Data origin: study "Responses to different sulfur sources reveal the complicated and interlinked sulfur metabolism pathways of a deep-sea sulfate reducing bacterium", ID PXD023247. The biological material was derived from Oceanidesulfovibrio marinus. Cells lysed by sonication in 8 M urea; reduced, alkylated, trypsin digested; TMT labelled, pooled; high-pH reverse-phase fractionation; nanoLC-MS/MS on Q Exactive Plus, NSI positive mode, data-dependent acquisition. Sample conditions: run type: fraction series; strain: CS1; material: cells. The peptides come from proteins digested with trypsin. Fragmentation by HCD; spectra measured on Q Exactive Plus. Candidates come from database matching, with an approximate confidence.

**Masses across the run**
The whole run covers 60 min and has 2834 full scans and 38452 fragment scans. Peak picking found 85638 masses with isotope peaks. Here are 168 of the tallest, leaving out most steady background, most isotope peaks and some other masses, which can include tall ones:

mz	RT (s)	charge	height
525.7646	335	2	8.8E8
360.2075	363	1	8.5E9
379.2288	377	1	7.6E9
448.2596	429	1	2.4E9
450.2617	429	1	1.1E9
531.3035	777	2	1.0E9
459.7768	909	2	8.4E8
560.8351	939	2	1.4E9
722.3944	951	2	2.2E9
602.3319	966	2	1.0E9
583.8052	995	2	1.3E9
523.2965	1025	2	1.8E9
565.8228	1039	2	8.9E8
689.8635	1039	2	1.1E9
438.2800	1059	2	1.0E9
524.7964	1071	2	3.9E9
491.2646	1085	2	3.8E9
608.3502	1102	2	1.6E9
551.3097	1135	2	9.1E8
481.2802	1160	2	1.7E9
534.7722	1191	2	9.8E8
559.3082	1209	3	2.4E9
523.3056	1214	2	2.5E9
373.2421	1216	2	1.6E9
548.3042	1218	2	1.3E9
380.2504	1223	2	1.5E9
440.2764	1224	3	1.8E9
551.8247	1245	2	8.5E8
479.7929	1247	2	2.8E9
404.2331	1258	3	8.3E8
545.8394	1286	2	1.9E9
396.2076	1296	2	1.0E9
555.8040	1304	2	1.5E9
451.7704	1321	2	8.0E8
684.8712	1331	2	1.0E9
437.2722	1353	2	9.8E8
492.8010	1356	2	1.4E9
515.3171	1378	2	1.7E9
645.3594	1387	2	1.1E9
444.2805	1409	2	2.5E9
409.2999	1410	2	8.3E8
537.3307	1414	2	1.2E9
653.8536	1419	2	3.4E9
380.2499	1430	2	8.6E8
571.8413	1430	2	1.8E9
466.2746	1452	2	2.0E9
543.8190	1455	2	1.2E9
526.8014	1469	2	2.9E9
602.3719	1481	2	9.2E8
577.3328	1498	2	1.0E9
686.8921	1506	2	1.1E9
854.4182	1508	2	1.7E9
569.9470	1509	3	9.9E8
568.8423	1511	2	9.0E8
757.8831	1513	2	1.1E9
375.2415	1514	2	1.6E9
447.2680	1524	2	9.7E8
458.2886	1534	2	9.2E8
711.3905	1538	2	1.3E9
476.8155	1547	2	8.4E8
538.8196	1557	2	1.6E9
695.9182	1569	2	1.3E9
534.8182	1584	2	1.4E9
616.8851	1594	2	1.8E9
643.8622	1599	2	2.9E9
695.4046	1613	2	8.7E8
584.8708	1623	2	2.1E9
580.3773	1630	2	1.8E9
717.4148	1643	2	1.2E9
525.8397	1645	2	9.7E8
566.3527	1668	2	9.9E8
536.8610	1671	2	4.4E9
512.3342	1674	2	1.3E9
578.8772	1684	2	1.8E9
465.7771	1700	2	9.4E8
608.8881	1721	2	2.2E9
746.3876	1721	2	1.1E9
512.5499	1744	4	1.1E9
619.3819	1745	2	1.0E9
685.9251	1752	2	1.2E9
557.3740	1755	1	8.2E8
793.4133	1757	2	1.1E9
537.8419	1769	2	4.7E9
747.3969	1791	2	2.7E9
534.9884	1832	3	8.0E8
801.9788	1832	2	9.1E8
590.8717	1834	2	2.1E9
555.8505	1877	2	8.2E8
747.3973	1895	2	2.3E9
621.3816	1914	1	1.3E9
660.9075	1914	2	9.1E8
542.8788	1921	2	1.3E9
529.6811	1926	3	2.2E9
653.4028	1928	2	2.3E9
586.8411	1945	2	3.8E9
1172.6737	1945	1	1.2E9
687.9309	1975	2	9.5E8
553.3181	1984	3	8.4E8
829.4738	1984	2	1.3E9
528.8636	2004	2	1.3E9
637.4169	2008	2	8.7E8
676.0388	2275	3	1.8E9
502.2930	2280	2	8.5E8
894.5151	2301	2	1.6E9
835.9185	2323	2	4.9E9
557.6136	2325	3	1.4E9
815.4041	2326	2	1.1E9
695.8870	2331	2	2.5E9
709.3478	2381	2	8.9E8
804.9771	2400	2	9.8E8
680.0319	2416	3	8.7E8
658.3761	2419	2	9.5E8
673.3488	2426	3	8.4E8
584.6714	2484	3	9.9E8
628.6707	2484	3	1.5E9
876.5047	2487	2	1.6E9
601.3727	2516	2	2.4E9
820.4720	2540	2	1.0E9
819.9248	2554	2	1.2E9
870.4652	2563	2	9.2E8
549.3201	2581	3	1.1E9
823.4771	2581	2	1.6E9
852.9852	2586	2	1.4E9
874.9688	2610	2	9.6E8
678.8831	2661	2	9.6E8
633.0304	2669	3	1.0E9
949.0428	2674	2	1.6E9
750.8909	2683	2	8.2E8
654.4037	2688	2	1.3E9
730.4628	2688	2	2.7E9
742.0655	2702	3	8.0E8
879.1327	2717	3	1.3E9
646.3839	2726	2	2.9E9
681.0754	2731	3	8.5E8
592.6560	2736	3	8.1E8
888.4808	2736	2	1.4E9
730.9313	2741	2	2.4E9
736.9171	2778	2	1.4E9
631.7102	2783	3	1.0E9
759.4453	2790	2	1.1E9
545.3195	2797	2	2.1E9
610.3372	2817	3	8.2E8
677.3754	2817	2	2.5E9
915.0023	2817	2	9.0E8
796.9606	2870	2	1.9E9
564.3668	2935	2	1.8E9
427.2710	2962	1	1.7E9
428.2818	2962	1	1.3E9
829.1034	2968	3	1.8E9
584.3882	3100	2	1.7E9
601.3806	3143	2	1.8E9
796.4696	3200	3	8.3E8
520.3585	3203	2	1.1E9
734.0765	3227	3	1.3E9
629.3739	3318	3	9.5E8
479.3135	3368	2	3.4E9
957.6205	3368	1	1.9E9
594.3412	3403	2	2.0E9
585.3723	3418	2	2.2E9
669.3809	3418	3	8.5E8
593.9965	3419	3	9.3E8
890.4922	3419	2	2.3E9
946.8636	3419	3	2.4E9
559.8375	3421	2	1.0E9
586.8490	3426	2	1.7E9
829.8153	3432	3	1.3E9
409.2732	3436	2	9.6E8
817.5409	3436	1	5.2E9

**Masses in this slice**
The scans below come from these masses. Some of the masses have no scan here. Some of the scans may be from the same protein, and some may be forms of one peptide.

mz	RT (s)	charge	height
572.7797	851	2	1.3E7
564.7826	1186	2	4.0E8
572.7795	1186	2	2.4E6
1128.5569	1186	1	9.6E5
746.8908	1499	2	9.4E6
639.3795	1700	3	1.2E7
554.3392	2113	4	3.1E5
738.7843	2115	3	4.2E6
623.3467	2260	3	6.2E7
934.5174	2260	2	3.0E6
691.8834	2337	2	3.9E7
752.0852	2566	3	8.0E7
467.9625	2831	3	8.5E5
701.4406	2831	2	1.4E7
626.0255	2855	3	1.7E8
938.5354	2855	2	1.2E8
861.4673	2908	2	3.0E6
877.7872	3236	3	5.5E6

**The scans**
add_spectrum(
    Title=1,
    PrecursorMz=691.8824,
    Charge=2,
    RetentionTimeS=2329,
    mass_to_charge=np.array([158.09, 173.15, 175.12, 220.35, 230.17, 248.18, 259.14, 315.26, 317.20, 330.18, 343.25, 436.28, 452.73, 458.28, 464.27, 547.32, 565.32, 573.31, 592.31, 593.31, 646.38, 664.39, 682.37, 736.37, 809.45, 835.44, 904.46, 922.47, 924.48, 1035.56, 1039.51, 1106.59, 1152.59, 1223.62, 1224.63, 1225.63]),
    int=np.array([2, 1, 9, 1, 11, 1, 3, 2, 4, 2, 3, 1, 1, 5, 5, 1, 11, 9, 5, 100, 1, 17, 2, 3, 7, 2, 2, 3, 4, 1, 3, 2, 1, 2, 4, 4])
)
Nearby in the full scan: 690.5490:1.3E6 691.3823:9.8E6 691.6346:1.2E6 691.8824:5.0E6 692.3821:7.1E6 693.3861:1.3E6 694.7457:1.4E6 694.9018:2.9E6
Peptide candidates: {"(tmt)-LDDYVSLATR with an M+1 precursor": "99%"}
Source protein: Phosphoenolpyruvate synthase (DQK91_06945, A0A6P1ZK04)
Ions assigned:
175.12	y1+
547.32	y5+
646.38	y6+
809.45	y7+
924.48	y8+
1039.51	y9+
343.25	b1+
458.28	b2+
573.31	b3+
736.37	b4+
835.44	b5+
922.47	b6+
1035.56	b7+
1106.59	b8+
158.09	y1-NH3+
259.14	y2-NH3+
330.18	y3-NH3+
904.46	b6-H2O+
315.26	a1+
682.37	precursor-H2O++
230.17	cleaved tag

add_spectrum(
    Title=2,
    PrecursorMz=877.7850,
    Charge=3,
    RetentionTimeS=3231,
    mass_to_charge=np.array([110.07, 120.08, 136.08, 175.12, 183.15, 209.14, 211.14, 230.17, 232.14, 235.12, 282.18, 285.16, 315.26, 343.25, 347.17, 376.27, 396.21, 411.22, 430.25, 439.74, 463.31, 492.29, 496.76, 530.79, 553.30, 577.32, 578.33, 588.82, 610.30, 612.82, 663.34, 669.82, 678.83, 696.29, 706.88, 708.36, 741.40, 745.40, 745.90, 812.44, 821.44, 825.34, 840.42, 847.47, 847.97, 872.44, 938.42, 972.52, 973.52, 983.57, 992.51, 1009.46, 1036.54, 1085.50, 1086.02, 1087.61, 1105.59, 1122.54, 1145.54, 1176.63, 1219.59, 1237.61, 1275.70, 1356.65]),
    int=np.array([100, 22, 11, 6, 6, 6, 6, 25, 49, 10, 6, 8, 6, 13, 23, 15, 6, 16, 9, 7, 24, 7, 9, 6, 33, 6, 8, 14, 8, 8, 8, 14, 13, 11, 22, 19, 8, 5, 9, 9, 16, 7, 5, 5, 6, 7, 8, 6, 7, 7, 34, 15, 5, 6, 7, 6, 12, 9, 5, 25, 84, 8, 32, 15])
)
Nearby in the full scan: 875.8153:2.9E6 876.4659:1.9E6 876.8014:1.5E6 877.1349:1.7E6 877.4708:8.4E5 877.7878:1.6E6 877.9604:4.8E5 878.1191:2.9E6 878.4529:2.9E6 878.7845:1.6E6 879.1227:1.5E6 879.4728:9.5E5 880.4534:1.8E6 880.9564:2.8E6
Peptide candidates: {"(tmt)-AEFMLGNIAVHPLALEAYDN(deam)GR": "99%"}
Source protein: Phosphoenolpyruvate synthase (DQK91_06945, A0A6P1ZK04)
Ions assigned:
175.12	y1+
232.14	y2+
347.17	y3+
696.29	y6+
825.34	y7+
938.42	y8+
1009.46	y9+
1122.54	y10+
1219.59	y11+
610.30	y11++
1356.65	y12+
678.83	y12++
430.25	b2+
577.32	b3+
708.36	b4+
821.44	b5+
992.51	b7+
1105.59	b8+
1176.63	b9+
1275.70	b10+
706.88	b11++
847.47	b14++
669.82	y12-H2O++
183.15	int. PL-CO
211.14	int. PL
235.12	int. HP
282.18	int. PLA
285.16	int. LGN
110.07	immonium H
120.08	immonium F
136.08	immonium Y
230.17	cleaved tag
847.97	b14++ iso1

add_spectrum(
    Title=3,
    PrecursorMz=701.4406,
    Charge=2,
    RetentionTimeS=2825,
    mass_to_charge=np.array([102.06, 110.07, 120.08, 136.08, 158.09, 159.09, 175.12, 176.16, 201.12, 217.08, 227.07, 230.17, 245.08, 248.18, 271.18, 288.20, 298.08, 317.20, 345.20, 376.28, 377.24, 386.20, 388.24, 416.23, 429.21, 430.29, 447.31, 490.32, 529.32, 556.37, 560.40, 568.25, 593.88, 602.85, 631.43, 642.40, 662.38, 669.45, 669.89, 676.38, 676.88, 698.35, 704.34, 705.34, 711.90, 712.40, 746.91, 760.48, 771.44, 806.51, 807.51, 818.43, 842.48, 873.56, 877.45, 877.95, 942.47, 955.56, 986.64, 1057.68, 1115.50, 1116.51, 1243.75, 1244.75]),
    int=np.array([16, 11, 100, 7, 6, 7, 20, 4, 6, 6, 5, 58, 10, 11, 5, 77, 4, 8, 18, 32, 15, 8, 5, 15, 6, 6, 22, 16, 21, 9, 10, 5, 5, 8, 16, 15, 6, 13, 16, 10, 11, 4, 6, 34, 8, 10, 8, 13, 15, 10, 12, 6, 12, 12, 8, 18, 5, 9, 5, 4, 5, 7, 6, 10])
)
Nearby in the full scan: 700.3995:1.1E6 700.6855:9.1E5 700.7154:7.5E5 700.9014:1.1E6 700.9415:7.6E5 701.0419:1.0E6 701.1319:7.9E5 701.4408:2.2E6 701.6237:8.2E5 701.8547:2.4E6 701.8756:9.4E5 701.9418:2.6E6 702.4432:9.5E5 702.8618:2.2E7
Peptide candidates: {"(tmt)-DALLEAIAK(tmt)": "99%"}
Source protein: Glycosyltransferase family 1 protein (E8L03_00635, A0ABX6NCI2)
Ions assigned:
376.28	y1+
447.31	y2+
560.40	y3+
631.43	y4+
760.48	y5+
873.56	y6+
986.64	y7+
1057.68	y8+
345.20	b1+
416.23	b2+
529.32	b3+
642.40	b4+
771.44	b5+
842.48	b6+
955.56	b7+
430.29	y2-NH3+
317.20	a1+
388.24	a2+
102.06	immonium E
230.17	cleaved tag

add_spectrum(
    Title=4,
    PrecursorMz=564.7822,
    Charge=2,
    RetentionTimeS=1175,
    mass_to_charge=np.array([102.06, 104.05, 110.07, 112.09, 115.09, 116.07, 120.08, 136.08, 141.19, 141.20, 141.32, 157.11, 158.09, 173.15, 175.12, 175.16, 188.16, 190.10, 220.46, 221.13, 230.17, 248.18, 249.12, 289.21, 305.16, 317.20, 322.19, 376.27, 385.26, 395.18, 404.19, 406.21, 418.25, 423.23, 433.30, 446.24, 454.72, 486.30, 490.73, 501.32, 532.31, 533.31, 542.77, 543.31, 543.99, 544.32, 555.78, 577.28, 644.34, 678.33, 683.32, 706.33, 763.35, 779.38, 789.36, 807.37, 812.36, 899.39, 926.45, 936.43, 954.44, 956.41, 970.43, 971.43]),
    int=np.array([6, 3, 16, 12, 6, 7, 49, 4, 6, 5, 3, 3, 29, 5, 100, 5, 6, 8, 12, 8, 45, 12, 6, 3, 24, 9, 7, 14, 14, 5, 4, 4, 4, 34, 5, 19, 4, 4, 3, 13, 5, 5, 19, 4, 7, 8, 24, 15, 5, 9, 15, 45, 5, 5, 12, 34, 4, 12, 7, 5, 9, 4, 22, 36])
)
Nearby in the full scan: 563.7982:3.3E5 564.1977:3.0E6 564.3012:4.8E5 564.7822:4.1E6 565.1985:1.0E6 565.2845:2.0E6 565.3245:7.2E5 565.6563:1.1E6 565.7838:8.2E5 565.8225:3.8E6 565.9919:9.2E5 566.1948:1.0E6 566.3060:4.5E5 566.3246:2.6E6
Peptide candidates: {"(tmt)-SEMETFR": "99%"}
Source protein: Phosphoenolpyruvate synthase (DQK91_06945, A0A6P1ZK04)
Ions assigned:
175.12	y1+
322.19	y2+
423.23	y3+
683.32	y5+
812.36	y6+
317.20	b1+
446.24	b2+
577.28	b3+
706.33	b4+
807.37	b5+
954.44	b6+
157.11	y1-H2O+
158.09	y1-NH3+
305.16	y2-NH3+
406.21	y3-NH3+
789.36	b5-H2O+
936.43	b6-H2O+
289.21	a1+
418.25	a2+
678.33	a4+
779.38	a5+
926.45	a6+
555.78	precursor-H2O++
221.13	int. TF-CO
249.12	int. TF
102.06	immonium E
104.05	immonium M
112.09	immonium R-NH3
120.08	immonium F
230.17	cleaved tag

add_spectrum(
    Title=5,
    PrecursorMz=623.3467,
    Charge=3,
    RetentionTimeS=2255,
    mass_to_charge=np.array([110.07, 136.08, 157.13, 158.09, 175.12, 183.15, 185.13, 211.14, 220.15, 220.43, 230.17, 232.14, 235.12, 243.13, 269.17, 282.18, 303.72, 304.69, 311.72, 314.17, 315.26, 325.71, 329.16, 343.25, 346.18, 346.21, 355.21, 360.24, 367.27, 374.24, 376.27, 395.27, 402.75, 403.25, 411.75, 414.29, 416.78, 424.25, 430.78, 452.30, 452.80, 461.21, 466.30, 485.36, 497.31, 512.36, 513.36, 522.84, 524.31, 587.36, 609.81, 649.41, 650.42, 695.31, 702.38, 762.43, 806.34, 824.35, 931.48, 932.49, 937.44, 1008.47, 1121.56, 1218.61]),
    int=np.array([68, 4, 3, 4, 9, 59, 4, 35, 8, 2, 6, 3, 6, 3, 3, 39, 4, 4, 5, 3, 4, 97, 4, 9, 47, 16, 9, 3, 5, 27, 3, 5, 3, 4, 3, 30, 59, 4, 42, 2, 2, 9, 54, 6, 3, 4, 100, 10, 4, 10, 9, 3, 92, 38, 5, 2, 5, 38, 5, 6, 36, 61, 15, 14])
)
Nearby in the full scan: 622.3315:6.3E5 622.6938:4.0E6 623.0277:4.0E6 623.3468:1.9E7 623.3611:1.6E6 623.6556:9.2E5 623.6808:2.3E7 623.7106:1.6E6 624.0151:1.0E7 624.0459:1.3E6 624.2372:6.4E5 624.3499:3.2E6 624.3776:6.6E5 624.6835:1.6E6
Peptide candidates: {"(tmt)-IAVHPLALEAYDNGR": "99%"}
Source protein: Phosphoenolpyruvate synthase (DQK91_06945, A0A6P1ZK04)
Ions assigned:
175.12	y1+
232.14	y2+
346.18	y3+
461.21	y4+
695.31	y6+
824.35	y7+
937.44	y8+
1008.47	y9+
1121.56	y10+
1218.61	y11+
609.81	y11++
343.25	b1+
414.29	b2+
513.36	b3+
650.42	b4+
325.71	b4++
374.24	b5++
430.78	b6++
466.30	b7++
522.84	b8++
587.36	b9++
158.09	y1-NH3+
329.16	y3-NH3+
806.34	y7-H2O+
315.26	a1+
485.36	a3+
157.13	int. LA-CO
183.15	int. PL-CO
185.13	int. LA
211.14	int. PL
235.12	int. HP
243.13	int. LE
282.18	int. PLA
314.17	int. ALE
395.27	int. PLAL
524.31	int. PLALE
110.07	immonium H
136.08	immonium Y
230.17	cleaved tag

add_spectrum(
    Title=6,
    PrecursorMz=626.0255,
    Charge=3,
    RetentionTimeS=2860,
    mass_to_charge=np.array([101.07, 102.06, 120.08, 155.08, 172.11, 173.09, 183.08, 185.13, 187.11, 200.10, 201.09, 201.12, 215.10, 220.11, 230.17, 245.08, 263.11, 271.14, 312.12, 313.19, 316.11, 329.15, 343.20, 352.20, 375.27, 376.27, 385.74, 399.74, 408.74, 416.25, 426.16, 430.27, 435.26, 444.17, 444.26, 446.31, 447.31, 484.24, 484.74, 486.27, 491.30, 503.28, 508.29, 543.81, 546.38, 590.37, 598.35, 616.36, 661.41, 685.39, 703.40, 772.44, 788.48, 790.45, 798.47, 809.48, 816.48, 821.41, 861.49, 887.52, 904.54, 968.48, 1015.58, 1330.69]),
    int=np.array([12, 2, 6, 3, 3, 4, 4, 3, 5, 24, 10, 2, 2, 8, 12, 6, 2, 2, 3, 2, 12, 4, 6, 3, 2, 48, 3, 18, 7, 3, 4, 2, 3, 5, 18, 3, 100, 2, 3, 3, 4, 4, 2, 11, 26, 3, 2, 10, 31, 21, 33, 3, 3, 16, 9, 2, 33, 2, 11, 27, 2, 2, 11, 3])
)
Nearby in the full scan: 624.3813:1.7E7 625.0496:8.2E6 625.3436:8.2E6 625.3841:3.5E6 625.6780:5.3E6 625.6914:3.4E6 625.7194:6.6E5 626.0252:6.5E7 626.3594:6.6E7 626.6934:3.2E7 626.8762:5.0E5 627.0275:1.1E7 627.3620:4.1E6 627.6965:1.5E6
Peptide candidates: {"(tmt)-WSLSLAQAEDVAK(tmt)": "99%"}
Source protein: Phosphoenolpyruvate synthase (DQK91_06945, A0A6P1ZK04)
Ions assigned:
376.27	y1+
447.31	y2+
546.38	y3+
661.41	y4+
790.45	y5+
861.49	y6+
416.25	b1+
503.28	b2+
616.36	b3+
703.40	b4+
816.48	b5+
887.52	b6+
1015.58	b7+
1330.69	b10+
772.44	y5-H2O+
486.27	y7-H2O++
598.35	b3-H2O+
685.39	b4-H2O+
798.47	b5-H2O+
788.48	a5+
172.11	int. AQ-CO
173.09	int. AE-CO
183.08	int. AE-H2O
185.13	int. LA
187.11	int. DV-CO
200.10	int. AQ
201.09	int. AE
201.12	int. SL
215.10	int. DV
245.08	int. ED
271.14	int. AQA
313.19	int. LAQ
316.11	int. AED
329.15	int. QAE
444.17	int. QAED
101.07	immonium Q
102.06	immonium E
230.17	cleaved tag

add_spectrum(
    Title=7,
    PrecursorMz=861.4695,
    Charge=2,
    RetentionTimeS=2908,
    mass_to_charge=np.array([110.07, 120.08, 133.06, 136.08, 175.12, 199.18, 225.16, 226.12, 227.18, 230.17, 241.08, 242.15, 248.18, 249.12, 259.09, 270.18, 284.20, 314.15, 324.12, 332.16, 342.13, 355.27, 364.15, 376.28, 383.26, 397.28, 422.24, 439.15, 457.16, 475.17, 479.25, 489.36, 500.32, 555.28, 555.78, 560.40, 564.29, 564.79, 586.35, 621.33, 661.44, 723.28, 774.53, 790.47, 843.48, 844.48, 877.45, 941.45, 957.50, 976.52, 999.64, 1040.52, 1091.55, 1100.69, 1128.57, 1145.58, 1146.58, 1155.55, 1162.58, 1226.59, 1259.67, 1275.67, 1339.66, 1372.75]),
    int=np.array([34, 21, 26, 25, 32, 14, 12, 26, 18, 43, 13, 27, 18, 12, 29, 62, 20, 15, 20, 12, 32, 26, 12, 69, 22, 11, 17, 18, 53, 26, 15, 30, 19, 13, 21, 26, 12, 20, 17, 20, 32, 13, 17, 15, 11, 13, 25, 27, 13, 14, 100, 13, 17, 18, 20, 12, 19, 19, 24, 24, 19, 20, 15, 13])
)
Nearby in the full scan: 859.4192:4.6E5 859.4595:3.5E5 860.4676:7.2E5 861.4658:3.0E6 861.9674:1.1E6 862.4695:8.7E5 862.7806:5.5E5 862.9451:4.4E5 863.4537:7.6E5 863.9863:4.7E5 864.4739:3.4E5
Peptide candidates: {"VGLILADVGQSM(ox)FLSR": "90%"}
Source protein: Phosphoenolpyruvate synthase (DQK91_06945, A0A6P1ZK04)
Ions assigned:
175.12	y1+
941.45	y8+
1040.52	y9+
1155.55	y10+
1226.59	y11+
1339.66	y12+
270.18	b3+
383.26	b4+
877.45	y8-CH4SO+
976.52	y9-CH4SO+
1091.55	y10-CH4SO+
1162.58	y11-CH4SO+
1275.67	y12-CH4SO+
355.27	a4+
120.08	immonium F

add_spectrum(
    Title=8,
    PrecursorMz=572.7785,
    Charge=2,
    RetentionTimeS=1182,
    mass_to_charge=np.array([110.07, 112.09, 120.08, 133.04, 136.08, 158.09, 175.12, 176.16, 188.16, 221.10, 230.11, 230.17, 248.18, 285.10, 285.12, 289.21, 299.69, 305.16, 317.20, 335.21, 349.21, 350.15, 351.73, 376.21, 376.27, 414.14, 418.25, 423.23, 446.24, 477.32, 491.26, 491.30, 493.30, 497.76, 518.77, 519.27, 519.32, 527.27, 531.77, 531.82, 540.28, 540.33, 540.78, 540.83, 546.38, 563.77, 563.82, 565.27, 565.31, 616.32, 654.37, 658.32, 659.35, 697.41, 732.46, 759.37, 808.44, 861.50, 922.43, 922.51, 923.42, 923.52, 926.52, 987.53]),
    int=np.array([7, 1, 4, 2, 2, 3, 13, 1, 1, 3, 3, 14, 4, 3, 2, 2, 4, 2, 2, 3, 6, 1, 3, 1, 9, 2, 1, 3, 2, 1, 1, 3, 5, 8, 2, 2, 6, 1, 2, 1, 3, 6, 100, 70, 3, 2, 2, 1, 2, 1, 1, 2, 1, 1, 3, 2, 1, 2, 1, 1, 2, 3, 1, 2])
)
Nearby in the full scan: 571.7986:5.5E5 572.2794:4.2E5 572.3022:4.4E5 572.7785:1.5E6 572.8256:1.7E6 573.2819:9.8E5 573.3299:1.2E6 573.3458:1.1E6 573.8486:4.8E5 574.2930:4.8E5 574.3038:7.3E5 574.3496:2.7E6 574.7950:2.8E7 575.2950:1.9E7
Relative to scan 4, this peptide measures about 15.99 Da heavier. The peaks in common include that scan's b1+, b2+, y1+ and y3+.
Peptide candidates: {"(tmt)-SEM(ox)ETFR": "90%"}
Source protein: Phosphoenolpyruvate synthase (DQK91_06945, A0A6P1ZK04)
Ions assigned:
175.12	y1+
423.23	y3+
317.20	b1+
446.24	b2+
158.09	y1-NH3+
305.16	y2-NH3+
759.37	b5-CH4SO+
289.21	a1+
418.25	a2+
540.78	precursor-CH4SO++
563.77	precursor-H2O++
112.09	immonium R-NH3
120.08	immonium F
230.17	cleaved tag

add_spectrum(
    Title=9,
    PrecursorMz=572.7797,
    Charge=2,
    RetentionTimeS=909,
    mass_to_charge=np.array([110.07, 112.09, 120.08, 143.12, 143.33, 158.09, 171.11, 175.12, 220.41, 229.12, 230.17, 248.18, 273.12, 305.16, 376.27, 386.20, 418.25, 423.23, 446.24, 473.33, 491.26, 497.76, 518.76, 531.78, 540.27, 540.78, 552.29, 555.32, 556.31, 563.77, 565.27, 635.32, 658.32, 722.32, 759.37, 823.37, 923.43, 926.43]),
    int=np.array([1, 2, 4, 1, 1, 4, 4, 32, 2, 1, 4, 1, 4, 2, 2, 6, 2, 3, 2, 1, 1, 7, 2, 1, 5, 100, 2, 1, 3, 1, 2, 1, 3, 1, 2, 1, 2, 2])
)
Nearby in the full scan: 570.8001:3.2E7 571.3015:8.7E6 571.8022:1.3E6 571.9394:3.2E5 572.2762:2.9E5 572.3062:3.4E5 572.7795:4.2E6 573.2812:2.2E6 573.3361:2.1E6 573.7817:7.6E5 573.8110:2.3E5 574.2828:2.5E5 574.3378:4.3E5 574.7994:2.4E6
The same precursor as scan 8, but 5 min earlier. Shared peaks include that scan's b2+, y1+ and y3+.
Peptide candidates: {"(tmt)-SEM(ox)ETFR": "99%"}
Source protein: Phosphoenolpyruvate synthase (DQK91_06945, A0A6P1ZK04)
Ions assigned:
175.12	y1+
423.23	y3+
446.24	b2+
722.32	b4+
823.37	b5+
158.09	y1-NH3+
305.16	y2-NH3+
635.32	y5-CH4SO+
658.32	b4-CH4SO+
759.37	b5-CH4SO+
418.25	a2+
540.78	precursor-CH4SO++
563.77	precursor-H2O++
112.09	immonium R-NH3
120.08	immonium F
230.17	cleaved tag

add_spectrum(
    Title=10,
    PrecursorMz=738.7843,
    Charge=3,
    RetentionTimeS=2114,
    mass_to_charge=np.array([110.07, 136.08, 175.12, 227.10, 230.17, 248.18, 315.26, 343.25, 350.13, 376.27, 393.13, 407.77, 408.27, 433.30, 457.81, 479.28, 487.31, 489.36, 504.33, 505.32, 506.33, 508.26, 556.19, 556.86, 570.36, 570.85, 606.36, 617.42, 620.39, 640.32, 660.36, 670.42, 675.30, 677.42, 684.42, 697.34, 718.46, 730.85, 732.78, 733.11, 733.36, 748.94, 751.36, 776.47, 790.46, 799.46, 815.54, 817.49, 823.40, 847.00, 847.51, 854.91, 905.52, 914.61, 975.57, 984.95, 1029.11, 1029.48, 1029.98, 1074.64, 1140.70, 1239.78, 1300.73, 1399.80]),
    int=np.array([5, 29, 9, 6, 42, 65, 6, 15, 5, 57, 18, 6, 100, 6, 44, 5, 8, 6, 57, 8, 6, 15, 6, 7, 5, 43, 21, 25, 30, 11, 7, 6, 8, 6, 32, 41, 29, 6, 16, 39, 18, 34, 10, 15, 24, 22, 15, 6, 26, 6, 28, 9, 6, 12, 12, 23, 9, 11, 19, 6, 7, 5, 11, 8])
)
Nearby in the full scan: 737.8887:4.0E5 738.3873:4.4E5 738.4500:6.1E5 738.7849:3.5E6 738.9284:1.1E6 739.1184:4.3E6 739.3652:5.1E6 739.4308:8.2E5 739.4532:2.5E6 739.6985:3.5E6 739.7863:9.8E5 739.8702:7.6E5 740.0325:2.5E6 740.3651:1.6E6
Peptide candidates: {"(tmt)-IK(tmt)DVPEVQETIQK(tmt)": "99%"}
Source protein: Phosphoenolpyruvate synthase (DQK91_06945, A0A6P1ZK04)
Ions assigned:
376.27	y1+
504.33	y2+
617.42	y3+
718.46	y4+
847.51	y5+
975.57	y6+
1074.64	y7+
1300.73	y9+
1399.80	y10+
343.25	b1+
815.54	b3+
408.27	b3++
914.61	b4+
457.81	b4++
506.33	b5++
1140.70	b6+
570.85	b6++
1239.78	b7+
620.39	b7++
684.42	b8++
748.94	b9++
799.46	b10++
487.31	y2-NH3+
479.28	y6-H2O++
790.46	b10-H2O++
847.00	b11-H2O++
315.26	a1+
732.78	precursor-H2O+++
733.11	precursor-NH3+++
227.10	int. PE
230.17	cleaved tag

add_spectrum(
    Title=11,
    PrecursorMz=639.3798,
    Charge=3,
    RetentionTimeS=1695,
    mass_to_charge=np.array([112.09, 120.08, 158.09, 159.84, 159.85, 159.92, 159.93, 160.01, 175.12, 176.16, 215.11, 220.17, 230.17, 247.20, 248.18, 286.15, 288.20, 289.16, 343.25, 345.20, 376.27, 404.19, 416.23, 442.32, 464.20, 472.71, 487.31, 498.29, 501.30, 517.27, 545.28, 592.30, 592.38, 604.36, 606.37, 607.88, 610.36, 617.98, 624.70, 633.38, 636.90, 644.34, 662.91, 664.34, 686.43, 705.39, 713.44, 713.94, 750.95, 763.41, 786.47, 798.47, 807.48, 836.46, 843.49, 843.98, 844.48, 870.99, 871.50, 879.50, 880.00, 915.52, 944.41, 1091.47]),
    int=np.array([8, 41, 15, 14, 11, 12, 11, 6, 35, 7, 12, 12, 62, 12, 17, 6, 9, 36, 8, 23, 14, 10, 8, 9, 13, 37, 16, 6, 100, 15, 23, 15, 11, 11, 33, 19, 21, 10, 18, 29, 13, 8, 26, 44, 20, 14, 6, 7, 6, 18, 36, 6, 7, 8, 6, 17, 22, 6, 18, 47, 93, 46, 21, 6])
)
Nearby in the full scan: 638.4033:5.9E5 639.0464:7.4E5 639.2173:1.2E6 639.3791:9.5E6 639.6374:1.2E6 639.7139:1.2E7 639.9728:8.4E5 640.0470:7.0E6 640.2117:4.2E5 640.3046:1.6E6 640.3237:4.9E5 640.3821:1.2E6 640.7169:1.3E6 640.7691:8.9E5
Peptide candidates: {"(tmt)-DAEVK(tmt)PIITTSAGR": "99%"}
Source protein: Glucan biosynthesis protein D (E8L03_05290, A0ABX6NCQ1)
Ions assigned:
175.12	y1+
592.30	y6+
705.39	y7+
915.52	y9+
636.90	y10++
686.43	y11++
750.95	y12++
786.47	y13++
345.20	b1+
416.23	b2+
545.28	b3+
644.34	b4+
501.30	b5++
606.37	b7++
662.91	b8++
713.44	b9++
807.48	b11++
158.09	y1-NH3+
215.11	y2-NH3+
286.15	y3-NH3+
798.47	b11-H2O++
633.38	precursor-H2O+++
112.09	immonium R-NH3
230.17	cleaved tag
713.94	b9++ iso1

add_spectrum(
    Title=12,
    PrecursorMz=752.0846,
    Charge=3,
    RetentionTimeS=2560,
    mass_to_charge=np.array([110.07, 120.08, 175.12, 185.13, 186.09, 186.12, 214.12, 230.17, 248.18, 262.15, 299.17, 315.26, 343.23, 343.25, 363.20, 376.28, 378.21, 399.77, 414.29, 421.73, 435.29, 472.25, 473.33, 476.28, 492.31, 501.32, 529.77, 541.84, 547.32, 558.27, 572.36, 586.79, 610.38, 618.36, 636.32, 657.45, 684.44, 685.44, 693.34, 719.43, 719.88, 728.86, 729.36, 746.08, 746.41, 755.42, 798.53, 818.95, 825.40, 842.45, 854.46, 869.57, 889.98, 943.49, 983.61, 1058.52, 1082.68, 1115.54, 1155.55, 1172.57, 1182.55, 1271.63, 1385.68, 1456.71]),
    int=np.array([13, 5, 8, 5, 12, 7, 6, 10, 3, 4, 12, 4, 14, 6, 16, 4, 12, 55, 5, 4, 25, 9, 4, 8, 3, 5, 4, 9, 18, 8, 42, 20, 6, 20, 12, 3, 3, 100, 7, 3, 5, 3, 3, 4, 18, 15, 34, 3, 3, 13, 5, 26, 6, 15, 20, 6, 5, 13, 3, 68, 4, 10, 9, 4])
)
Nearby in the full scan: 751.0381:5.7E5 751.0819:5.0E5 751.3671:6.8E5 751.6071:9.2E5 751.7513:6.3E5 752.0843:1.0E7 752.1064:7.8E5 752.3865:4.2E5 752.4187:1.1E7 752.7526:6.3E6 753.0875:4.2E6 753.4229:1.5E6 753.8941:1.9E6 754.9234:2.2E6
Peptide candidates: {"(tmt)-IASAILANVGGDTSHAAITSR": "99%"}
Source protein: Phosphoenolpyruvate synthase (DQK91_06945, A0A6P1ZK04)
Ions assigned:
175.12	y1+
262.15	y2+
363.20	y3+
476.28	y4+
547.32	y5+
618.36	y6+
755.42	y7+
378.21	y7++
842.45	y8+
421.73	y8++
943.49	y9+
472.25	y9++
1058.52	y10+
529.77	y10++
1115.54	y11+
558.27	y11++
1172.57	y12+
586.79	y12++
1271.63	y13+
636.32	y13++
1385.68	y14+
693.34	y14++
1456.71	y15+
728.86	y15++
343.25	b1+
414.29	b2+
501.32	b3+
572.36	b4+
685.44	b5+
798.53	b6+
869.57	b7+
983.61	b8+
1082.68	b9+
818.95	b15++
854.46	b16++
889.98	b17++
315.26	a1+
473.33	a3+
657.45	a5+
746.08	precursor-H2O+++
746.41	precursor-NH3+++
185.13	int. AI
186.09	int. AN
186.12	int. NV-CO
214.12	int. NV
299.17	int. LAN
110.07	immonium H
230.17	cleaved tag
729.36	y15++ iso1

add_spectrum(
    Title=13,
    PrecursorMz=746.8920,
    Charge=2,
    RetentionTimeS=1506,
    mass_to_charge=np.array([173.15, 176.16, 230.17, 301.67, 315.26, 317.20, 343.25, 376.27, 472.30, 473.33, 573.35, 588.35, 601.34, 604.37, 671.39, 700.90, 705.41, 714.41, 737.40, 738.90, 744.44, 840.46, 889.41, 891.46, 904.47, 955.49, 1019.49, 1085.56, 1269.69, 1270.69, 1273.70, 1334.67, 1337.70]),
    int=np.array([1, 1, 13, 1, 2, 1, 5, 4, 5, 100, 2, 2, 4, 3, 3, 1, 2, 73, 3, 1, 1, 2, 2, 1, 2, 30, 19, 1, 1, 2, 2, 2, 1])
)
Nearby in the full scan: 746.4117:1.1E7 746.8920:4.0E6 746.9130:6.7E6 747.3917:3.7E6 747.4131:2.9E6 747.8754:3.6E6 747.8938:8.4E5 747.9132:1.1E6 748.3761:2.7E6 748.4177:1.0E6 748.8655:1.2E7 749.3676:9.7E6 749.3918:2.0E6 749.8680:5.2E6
Peptide candidates: {"(tmt)-SGLDGDDMPK(tmt)": "75%"}
Source protein: Glucan biosynthesis protein D (E8L03_05290, A0ABX6NCQ1), if the peptide is right
Ions assigned:
376.27	y1+
473.33	y2+
604.37	y3+
317.20	b1+
889.41	b7+
230.17	cleaved tag
Looks chimeric with: (tmt)-LEEM(ox)GVDPK(tmt) [z=2] - b2+ 472.30, y3+ 588.35, b3+ 601.34, y5+ 744.44, b6+ 904.47, b7+ 1019.49

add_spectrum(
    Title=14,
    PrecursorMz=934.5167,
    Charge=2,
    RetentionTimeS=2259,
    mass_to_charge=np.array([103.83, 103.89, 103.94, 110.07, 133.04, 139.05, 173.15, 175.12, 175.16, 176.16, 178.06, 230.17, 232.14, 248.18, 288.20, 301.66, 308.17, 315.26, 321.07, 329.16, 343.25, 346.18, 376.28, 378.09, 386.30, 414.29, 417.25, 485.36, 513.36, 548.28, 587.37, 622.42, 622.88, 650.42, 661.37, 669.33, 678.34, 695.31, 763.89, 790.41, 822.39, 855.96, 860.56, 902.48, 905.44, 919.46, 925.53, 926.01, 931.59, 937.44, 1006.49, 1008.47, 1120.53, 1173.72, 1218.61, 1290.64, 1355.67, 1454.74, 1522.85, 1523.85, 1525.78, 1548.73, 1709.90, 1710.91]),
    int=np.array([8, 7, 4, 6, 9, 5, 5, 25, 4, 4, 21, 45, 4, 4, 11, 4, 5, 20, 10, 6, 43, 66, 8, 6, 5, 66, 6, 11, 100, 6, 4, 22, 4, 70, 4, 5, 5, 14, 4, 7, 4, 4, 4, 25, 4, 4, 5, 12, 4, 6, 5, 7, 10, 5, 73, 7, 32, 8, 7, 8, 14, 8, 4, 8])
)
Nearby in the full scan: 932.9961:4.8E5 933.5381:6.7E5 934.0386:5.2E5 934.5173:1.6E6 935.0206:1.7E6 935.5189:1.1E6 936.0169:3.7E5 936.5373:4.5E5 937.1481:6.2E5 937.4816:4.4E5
Same neutral mass as scan 5, at another charge and at about the same time. Recurring here: that scan's b9++, y1+, y2+, y3+, y6+, y8+, y9+ and y11+.
Peptide candidates: {"(tmt)-IAVHPLALEAYDNGR": "99%"}
Source protein: Phosphoenolpyruvate synthase (DQK91_06945, A0A6P1ZK04)
Ions assigned:
175.12	y1+
232.14	y2+
346.18	y3+
695.31	y6+
937.44	y8+
1008.47	y9+
1218.61	y11+
1355.67	y12+
678.34	y12++
1454.74	y13+
1525.78	y14+
343.25	b1+
414.29	b2+
513.36	b3+
650.42	b4+
860.56	b6+
931.59	b7+
1173.72	b9+
587.37	b9++
622.88	b10++
1522.85	b12+
329.16	y3-NH3+
669.33	y12-H2O++
315.26	a1+
386.30	a2+
485.36	a3+
622.42	a4+
926.01	precursor-NH3++
308.17	int. AVH
110.07	immonium H
230.17	cleaved tag
1523.85	b12+ iso1

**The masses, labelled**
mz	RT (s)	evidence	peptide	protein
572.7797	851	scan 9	(tmt)-SEM(ox)ETFR	Phosphoenolpyruvate synthase (A0A6P1ZK04)
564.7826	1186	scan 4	(tmt)-SEMETFR	Phosphoenolpyruvate synthase (A0A6P1ZK04)
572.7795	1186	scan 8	(tmt)-SEM(ox)ETFR	Phosphoenolpyruvate synthase (A0A6P1ZK04)
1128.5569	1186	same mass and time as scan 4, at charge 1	(tmt)-SEMETFR	Phosphoenolpyruvate synthase (A0A6P1ZK04)
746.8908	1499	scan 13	(tmt)-SGLDGDDMPK(tmt) (uncertain)	Glucan biosynthesis protein D (A0ABX6NCQ1), if the peptide is right
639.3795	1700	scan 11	(tmt)-DAEVK(tmt)PIITTSAGR	Glucan biosynthesis protein D (A0ABX6NCQ1)
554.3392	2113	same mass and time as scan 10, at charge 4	(tmt)-IK(tmt)DVPEVQETIQK(tmt)	Phosphoenolpyruvate synthase (A0A6P1ZK04)
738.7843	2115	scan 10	(tmt)-IK(tmt)DVPEVQETIQK(tmt)	Phosphoenolpyruvate synthase (A0A6P1ZK04)
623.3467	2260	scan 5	(tmt)-IAVHPLALEAYDNGR	Phosphoenolpyruvate synthase (A0A6P1ZK04)
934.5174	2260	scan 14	(tmt)-IAVHPLALEAYDNGR	Phosphoenolpyruvate synthase (A0A6P1ZK04)
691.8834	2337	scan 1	(tmt)-LDDYVSLATR with an M+1 precursor	Phosphoenolpyruvate synthase (A0A6P1ZK04)
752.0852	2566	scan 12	(tmt)-IASAILANVGGDTSHAAITSR	Phosphoenolpyruvate synthase (A0A6P1ZK04)
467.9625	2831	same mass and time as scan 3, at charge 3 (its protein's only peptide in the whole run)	(tmt)-DALLEAIAK(tmt)	Glycosyltransferase family 1 protein (A0ABX6NCI2) (rests on one peptide)
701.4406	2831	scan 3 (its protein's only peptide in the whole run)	(tmt)-DALLEAIAK(tmt)	Glycosyltransferase family 1 protein (A0ABX6NCI2) (rests on one peptide)
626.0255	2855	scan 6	(tmt)-WSLSLAQAEDVAK(tmt)	Phosphoenolpyruvate synthase (A0A6P1ZK04)
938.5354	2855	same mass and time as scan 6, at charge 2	(tmt)-WSLSLAQAEDVAK(tmt)	Phosphoenolpyruvate synthase (A0A6P1ZK04)
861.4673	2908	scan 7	VGLILADVGQSM(ox)FLSR	Phosphoenolpyruvate synthase (A0A6P1ZK04)
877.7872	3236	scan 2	(tmt)-AEFMLGNIAVHPLALEAYDN(deam)GR	Phosphoenolpyruvate synthase (A0A6P1ZK04)

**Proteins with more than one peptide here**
- Scans 1, 2, 4, 5, 6, 7, 8, 9, 10, 12 and 14: 8 peptides of Phosphoenolpyruvate synthase (DQK91_06945, A0A6P1ZK04). These scans cover residues 397-409, 523-543, 602-617, 631-652, 730-739, 792-804 and 1150-1156 of its 1201 residues.